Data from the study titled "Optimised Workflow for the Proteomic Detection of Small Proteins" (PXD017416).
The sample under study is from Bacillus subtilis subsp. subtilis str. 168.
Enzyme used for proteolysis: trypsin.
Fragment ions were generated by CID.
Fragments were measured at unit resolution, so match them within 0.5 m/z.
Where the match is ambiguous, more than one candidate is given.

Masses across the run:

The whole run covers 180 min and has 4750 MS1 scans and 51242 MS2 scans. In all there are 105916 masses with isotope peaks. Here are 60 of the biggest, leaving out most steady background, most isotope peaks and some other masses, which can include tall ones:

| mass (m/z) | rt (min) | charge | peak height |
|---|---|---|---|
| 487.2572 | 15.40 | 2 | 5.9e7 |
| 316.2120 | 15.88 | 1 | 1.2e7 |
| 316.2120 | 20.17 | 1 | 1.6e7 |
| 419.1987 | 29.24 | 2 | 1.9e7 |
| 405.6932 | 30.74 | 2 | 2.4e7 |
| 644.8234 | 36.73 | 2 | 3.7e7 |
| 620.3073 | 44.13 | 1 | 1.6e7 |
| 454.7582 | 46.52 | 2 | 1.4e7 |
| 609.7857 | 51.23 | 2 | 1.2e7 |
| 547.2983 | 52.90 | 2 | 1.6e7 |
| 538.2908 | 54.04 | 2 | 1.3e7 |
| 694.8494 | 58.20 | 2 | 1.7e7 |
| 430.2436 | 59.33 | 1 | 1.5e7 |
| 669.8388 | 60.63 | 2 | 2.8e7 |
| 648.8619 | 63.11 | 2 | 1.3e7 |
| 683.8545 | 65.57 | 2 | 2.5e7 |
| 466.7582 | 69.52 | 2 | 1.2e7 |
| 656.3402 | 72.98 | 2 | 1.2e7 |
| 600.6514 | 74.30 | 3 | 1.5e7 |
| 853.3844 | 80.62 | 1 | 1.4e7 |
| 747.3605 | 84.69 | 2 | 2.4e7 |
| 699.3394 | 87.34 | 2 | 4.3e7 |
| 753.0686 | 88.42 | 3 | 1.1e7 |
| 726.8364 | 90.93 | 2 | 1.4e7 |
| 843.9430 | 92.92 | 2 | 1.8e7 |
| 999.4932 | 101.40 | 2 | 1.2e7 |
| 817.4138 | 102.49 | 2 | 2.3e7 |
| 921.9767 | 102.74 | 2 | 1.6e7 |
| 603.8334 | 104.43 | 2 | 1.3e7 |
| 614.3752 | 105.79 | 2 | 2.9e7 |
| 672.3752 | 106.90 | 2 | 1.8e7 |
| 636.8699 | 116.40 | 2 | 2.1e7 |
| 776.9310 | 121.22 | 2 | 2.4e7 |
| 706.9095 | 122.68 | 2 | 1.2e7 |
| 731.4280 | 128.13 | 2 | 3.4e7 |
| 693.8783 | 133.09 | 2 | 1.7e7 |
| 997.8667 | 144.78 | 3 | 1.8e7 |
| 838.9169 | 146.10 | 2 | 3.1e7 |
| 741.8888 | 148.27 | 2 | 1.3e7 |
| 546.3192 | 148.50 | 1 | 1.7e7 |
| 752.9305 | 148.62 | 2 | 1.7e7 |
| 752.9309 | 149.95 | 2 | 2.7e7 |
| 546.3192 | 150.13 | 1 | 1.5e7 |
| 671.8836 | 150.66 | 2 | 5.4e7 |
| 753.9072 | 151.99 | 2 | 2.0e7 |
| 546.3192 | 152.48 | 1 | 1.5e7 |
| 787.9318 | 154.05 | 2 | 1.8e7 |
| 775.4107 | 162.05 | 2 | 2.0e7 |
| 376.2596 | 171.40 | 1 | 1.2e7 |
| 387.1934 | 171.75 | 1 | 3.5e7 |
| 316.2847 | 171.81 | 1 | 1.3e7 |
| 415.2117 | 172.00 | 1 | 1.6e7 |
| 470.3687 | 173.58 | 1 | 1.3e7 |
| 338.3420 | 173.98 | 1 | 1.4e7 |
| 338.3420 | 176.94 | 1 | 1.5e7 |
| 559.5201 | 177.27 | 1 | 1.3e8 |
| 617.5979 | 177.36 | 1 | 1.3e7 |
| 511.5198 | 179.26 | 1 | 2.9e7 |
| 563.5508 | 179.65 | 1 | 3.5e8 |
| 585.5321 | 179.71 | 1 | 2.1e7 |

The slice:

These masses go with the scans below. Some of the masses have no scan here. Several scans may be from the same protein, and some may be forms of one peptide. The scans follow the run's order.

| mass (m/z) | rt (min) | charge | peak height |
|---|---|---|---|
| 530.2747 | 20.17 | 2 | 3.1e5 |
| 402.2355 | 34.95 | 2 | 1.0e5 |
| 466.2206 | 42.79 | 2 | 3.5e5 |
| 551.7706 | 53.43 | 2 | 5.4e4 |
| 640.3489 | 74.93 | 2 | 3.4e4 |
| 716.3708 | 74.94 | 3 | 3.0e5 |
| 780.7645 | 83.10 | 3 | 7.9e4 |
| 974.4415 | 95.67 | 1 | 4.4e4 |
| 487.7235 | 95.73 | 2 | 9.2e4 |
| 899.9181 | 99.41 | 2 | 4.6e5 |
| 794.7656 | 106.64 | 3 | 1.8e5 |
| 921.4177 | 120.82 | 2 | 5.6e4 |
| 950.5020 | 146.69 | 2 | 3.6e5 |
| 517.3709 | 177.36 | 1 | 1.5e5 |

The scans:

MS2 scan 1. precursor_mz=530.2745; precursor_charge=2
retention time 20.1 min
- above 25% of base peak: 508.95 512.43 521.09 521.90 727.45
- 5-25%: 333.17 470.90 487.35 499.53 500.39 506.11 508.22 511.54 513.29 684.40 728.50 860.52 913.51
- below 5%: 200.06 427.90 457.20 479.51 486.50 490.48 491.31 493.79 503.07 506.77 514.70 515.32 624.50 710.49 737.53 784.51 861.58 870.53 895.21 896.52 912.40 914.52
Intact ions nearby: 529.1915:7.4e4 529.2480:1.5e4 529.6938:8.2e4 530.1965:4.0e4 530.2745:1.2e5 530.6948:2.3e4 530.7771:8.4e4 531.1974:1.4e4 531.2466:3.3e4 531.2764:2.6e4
Rank 1: [Carbamyl]-RPLTTDGEK
Probability: 0.80
Other contenders: something else 0.20
Marked peaks: b1 at 200.06 | y3 at 333.17 | precursor-H2O^2 at 521.09 | b6-NH3 at 710.49 | b6 at 727.45 | b6 13C at 728.50 | b7 at 784.51 | y8 at 860.52 | y8 13C at 861.58 | b8-NH3 at 896.52 | b8 at 913.51 | b8 13C at 914.52

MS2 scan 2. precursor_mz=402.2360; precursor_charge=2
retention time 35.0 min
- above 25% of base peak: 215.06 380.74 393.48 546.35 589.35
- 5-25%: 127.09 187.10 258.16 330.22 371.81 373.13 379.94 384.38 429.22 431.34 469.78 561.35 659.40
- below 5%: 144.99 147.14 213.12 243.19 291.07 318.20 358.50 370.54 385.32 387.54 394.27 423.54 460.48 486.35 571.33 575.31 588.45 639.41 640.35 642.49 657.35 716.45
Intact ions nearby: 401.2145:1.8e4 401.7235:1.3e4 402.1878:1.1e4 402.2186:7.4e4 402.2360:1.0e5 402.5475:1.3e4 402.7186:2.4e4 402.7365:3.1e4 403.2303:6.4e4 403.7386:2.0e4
Rank 1: SGLDLK[Carbamyl]K
Probability: 0.90
Other contenders: nothing close
Marked peaks: b2-H2O at 127.09 | b2 at 144.99 | y1 at 147.14 | b3 at 258.16 | y2 at 318.20 | y5^2 at 330.22 | b4 at 373.13 | precursor-H2O^2 at 393.48 | y3 at 431.34 | b5 at 486.35 | y4 at 546.35 | b6-H2O at 639.41 | b6-NH3 at 640.35 | y5-NH3 at 642.49 | b6 at 657.35 | y5 at 659.40 | y6 at 716.45

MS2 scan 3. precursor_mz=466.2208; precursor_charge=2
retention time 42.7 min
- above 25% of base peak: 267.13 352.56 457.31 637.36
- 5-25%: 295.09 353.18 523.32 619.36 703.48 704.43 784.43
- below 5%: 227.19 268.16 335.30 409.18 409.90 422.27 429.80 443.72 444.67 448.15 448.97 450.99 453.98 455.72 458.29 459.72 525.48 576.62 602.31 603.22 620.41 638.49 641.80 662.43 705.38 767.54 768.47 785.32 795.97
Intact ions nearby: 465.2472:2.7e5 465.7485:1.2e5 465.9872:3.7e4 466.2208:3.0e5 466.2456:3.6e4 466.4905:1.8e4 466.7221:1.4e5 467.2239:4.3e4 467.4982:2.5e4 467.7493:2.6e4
Rank 1: FFNTSGMK
Probability: 0.99
Other contenders: nothing close
Marked peaks: a2 at 267.13 | b2 at 295.09 | b3 at 409.18 | y4 at 422.27 | precursor-H2O^2 at 457.31 | y5 at 523.32 | y6-H2O at 619.36 | y6 at 637.36 | y6 13C at 638.49 | y7 at 784.43

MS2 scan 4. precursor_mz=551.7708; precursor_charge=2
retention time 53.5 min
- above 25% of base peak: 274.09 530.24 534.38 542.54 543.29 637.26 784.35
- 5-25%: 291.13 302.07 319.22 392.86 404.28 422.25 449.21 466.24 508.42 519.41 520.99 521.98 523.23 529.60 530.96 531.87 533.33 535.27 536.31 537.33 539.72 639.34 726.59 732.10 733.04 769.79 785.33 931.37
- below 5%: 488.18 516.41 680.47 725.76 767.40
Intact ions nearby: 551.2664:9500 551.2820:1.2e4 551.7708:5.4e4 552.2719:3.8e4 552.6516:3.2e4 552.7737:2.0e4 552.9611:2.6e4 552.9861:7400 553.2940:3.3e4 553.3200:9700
Rank 1: [Carbamyl]-KFFNTSGMK
Probability: 0.50
Other contenders: K[Carbamyl]FFNTSGMK 0.40
Too few site-determining ions to place the modification firmly.
Marked peaks, taking the likeliest candidate: a2 at 291.13 | b2-NH3 at 302.07 | y7^2 at 392.86 | y4-H2O at 404.28 | y4 at 422.25 | b3-NH3 at 449.21 | b3 at 466.24 | y5 at 523.23 | precursor-H2O^2 at 542.54 | y6 at 637.26 | y7-NH3 at 767.40 | y7 at 784.35 | y7 13C at 785.33 | y8 at 931.37

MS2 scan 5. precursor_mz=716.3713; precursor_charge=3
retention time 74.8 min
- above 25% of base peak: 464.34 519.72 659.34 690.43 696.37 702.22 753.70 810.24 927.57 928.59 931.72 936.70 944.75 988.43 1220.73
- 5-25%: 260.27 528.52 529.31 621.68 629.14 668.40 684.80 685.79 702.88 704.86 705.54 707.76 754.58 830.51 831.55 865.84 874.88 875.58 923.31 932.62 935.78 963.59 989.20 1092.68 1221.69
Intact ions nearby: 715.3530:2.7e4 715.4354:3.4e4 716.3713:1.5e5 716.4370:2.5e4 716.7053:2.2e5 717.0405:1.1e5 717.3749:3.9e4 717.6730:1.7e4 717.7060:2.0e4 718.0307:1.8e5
Rank 1: [Carbamyl]-EINEIHIAEQPPSKEELK
Probability: 0.85
Other contenders: something else 0.15
Marked peaks: y2 at 260.27 | y8^2 at 464.34 | y9^2 at 528.52 | b4 at 529.31 | y16^3 at 621.68 | b11^2 or y17^3 at 659.34 | y12^2 at 684.80 | b12^2 at 707.76 | y13^2 at 753.70 | y14^2 at 810.24 | y7 at 830.51 | y7 13C at 831.55 | y15^2 at 874.88 | b7-NH3 at 875.58 | y8 at 927.57 | y8 13C at 928.59 | y16^2 at 931.72 | b16^2 at 944.75 | b8 at 963.59 | y17^2 at 988.43 | b9 at 1092.68 | b10 at 1220.73 | b10 13C at 1221.69

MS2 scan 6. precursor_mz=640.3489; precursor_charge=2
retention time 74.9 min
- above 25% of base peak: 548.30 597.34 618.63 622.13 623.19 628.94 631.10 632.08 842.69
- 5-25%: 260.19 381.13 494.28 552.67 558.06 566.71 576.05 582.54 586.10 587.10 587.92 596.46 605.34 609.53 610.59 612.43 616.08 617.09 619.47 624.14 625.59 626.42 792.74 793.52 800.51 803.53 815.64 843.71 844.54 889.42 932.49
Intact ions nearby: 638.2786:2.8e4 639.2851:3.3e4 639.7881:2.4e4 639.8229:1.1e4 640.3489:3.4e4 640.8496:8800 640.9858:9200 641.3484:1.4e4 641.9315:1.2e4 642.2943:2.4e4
Rank 1: none found

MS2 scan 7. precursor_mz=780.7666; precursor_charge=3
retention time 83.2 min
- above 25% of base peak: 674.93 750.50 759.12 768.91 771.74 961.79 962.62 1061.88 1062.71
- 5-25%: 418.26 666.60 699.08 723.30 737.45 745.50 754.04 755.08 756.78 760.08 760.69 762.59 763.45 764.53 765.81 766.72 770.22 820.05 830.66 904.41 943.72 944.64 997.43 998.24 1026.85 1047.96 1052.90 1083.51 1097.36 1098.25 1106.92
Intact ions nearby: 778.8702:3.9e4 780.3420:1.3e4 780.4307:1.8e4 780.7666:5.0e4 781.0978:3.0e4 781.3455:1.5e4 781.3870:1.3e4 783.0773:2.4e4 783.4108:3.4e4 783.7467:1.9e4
Rank 1: MRQSLTLIPTLREVPADAEAK with an M+1 precursor
Probability: 0.99
Other contenders: nothing close
Marked peaks: y4 at 418.26 | y13^2 at 699.08 | b14^2 at 820.05 | b7 at 830.66 | b16^2 at 904.41 | b8 at 943.72 | b8 13C at 944.64 | b17^2 at 961.79 | b18^2 at 997.43 | y19^2 at 1026.85 | b19^2 at 1061.88 | b20^2 at 1097.36

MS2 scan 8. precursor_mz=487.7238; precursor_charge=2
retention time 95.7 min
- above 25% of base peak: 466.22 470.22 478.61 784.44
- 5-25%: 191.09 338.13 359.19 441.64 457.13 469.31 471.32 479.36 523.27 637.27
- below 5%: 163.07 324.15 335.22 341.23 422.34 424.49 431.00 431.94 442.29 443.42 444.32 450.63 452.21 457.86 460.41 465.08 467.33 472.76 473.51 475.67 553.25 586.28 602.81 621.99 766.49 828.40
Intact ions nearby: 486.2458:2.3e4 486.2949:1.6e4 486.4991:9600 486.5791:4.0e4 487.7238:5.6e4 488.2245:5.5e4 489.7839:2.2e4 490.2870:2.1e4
Against scan 3, the neutral mass is about 43.01 Da heavier. The peaks in common include that scan's y4, y5, y6 and y7. Moved by the same mass: scan 3's b2 to 338.13, b3 to 452.21.
Rank 1: [Carbamyl]-FFNTSGMK
Probability: 0.90
Other contenders: nothing close
Marked peaks: a1 at 163.07 | b1 at 191.09 | y3 at 335.22 | b2 at 338.13 | y4 at 422.34 | b3 at 452.21 | precursor-H2O^2 at 478.61 | y5 at 523.27 | b4 at 553.25 | y6 at 637.27 | y7 at 784.44 | b7 at 828.40

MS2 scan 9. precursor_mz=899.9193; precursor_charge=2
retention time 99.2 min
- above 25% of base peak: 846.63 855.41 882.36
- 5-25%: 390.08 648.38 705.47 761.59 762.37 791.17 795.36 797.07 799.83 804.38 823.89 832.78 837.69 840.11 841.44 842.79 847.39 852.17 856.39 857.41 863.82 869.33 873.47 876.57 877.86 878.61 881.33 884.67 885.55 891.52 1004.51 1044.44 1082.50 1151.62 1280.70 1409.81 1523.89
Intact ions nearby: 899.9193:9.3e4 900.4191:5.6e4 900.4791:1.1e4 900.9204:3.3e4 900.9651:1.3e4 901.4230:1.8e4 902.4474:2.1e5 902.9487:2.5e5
Rank 1: VTVGFKEDQFEENWA
Probability: 0.99
Other contenders: nothing close
Marked peaks: y3 at 390.08 | y5 at 648.38 | b12^2 at 705.47 | b7 at 761.59 | b13^2 at 762.37 | y13-H2O^2 at 791.17 | y6 at 795.36 | y13^2 at 799.83 | y14-H2O^2 at 841.44 | b14-H2O^2 at 846.63 | b14^2 at 855.41 | b8 at 876.57 | b9 at 1004.51 | b10 at 1151.62 | b11 at 1280.70 | b12 at 1409.81 | b13 at 1523.89

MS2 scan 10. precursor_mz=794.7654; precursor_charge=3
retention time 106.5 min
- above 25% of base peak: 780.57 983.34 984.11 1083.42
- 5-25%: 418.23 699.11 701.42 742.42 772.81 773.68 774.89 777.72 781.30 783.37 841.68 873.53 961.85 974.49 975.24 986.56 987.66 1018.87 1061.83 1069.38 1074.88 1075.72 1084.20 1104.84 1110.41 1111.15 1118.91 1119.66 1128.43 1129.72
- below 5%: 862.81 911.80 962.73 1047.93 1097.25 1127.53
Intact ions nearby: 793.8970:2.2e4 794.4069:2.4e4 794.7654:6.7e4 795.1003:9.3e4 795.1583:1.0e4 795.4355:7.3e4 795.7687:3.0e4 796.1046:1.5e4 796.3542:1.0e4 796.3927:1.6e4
Rank 1: [Carbamyl]-MRQSLTLIPTLREVPADAEAK
Probability: 0.65
Other contenders: something else 0.35
Marked peaks: y4 at 418.23 | y13^2 at 699.11 | y7 at 701.42 | b6-H2O at 742.42 | b14^2 at 841.68 | b7 at 873.53 | b17-NH3^2 or b17-H2O^2 at 974.49 | b17^2 at 983.34 | b8 at 986.56 | b8 13C at 987.66 | b18^2 at 1018.87 | b19^2 at 1083.42 | y20^2 at 1104.84 | b20^2 at 1118.91

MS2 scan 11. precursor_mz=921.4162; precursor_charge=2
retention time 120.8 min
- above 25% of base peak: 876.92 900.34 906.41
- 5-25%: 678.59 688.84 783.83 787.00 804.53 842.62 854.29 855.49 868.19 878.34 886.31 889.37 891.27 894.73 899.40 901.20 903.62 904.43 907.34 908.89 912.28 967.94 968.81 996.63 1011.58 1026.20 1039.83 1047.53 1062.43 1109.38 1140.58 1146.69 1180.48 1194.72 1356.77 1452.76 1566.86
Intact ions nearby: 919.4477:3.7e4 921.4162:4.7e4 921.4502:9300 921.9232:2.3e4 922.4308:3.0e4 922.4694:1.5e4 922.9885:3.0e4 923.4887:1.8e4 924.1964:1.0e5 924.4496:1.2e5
Rank 1: [Carbamyl]-VTVGFKEDQFEENWA
Probability: 0.35
Other contenders: VTVGFK[Carbamyl]EDQFEENWA 0.05; something else 0.60
Too few site-determining ions to place the modification firmly.
Marked peaks, taking the likeliest candidate: b7 at 804.53 | b14^2 at 876.92 | y7-NH3 at 906.41 | y7-NH3 13C at 907.34 | b9 at 1047.53 | b10 at 1194.72 | b12 at 1452.76 | b13 at 1566.86

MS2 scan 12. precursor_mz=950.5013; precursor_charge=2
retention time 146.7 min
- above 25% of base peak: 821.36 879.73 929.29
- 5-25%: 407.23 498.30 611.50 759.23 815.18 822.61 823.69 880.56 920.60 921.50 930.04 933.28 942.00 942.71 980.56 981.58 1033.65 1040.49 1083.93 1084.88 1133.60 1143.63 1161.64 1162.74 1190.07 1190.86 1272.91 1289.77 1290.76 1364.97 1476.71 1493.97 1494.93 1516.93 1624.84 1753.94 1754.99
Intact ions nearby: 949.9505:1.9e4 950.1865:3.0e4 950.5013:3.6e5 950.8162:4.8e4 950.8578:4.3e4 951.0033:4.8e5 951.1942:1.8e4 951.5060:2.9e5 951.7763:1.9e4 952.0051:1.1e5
Rank 1: [Carbamyl]-VIQNIQQIVREEMEK
Probability: 0.90
Other contenders: nothing close
Marked peaks: y3 at 407.23 | b4 at 498.30 | b5 at 611.50 | y12^2 at 759.23 | y6 at 821.36 | y14^2 at 879.73 | y7 at 920.60 | y7 13C at 921.50 | b8 at 980.56 | y8 at 1033.65 | y9-H2O at 1143.63 | y9 at 1161.64 | y9 13C at 1162.74 | y10 at 1289.77 | y10 13C at 1290.76 | b11 at 1364.97 | b12-NH3 at 1476.71 | b12 at 1493.97 | b12 13C at 1494.93 | y12 at 1516.93 | b13 at 1624.84 | b14 at 1753.94 | b14 13C at 1754.99

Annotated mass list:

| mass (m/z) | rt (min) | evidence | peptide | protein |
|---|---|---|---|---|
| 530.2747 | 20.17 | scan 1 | [Carbamyl]-RPLTTDGEK (uncertain) | yusI, if the peptide is right |
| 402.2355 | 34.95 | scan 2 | SGLDLK[Carbamyl]K | yusI |
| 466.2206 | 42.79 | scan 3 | FFNTSGMK | yusI |
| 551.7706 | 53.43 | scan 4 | [Carbamyl]-KFFNTSGMK (site uncertain) | yusI |
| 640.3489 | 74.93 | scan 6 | unknown | - |
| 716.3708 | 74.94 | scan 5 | [Carbamyl]-EINEIHIAEQPPSKEELK | yusI |
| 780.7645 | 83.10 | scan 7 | MRQSLTLIPTLREVPADAEAK with an M+1 precursor | proS |
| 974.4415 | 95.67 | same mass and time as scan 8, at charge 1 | [Carbamyl]-FFNTSGMK | yusI |
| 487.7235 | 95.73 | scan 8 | [Carbamyl]-FFNTSGMK | yusI |
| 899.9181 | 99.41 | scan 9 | VTVGFKEDQFEENWA | yusI |
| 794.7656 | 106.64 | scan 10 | [Carbamyl]-MRQSLTLIPTLREVPADAEAK (uncertain) | proS, if the peptide is right |
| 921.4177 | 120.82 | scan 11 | [Carbamyl]-VTVGFKEDQFEENWA (only a guess) | yusI, if the peptide is right |
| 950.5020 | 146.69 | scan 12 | [Carbamyl]-VIQNIQQIVREEMEK | proS |
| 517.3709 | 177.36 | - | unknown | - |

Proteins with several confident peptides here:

- Scans 2, 3, 4, 5, 8 and 9: 5 peptides of Uncharacterized protein YusI (yusI, O32175). These scans cover residues 27-44, 50-64 and 104-118 of its 118 residues. Scans 1 and 11 may belong here too.
- Scans 7 and 12: 2 peptides of Proline--tRNA ligase (proS, O31755). These scans cover residues 1-21 and 49-63 of its 564 residues. Scan 10 may belong here too.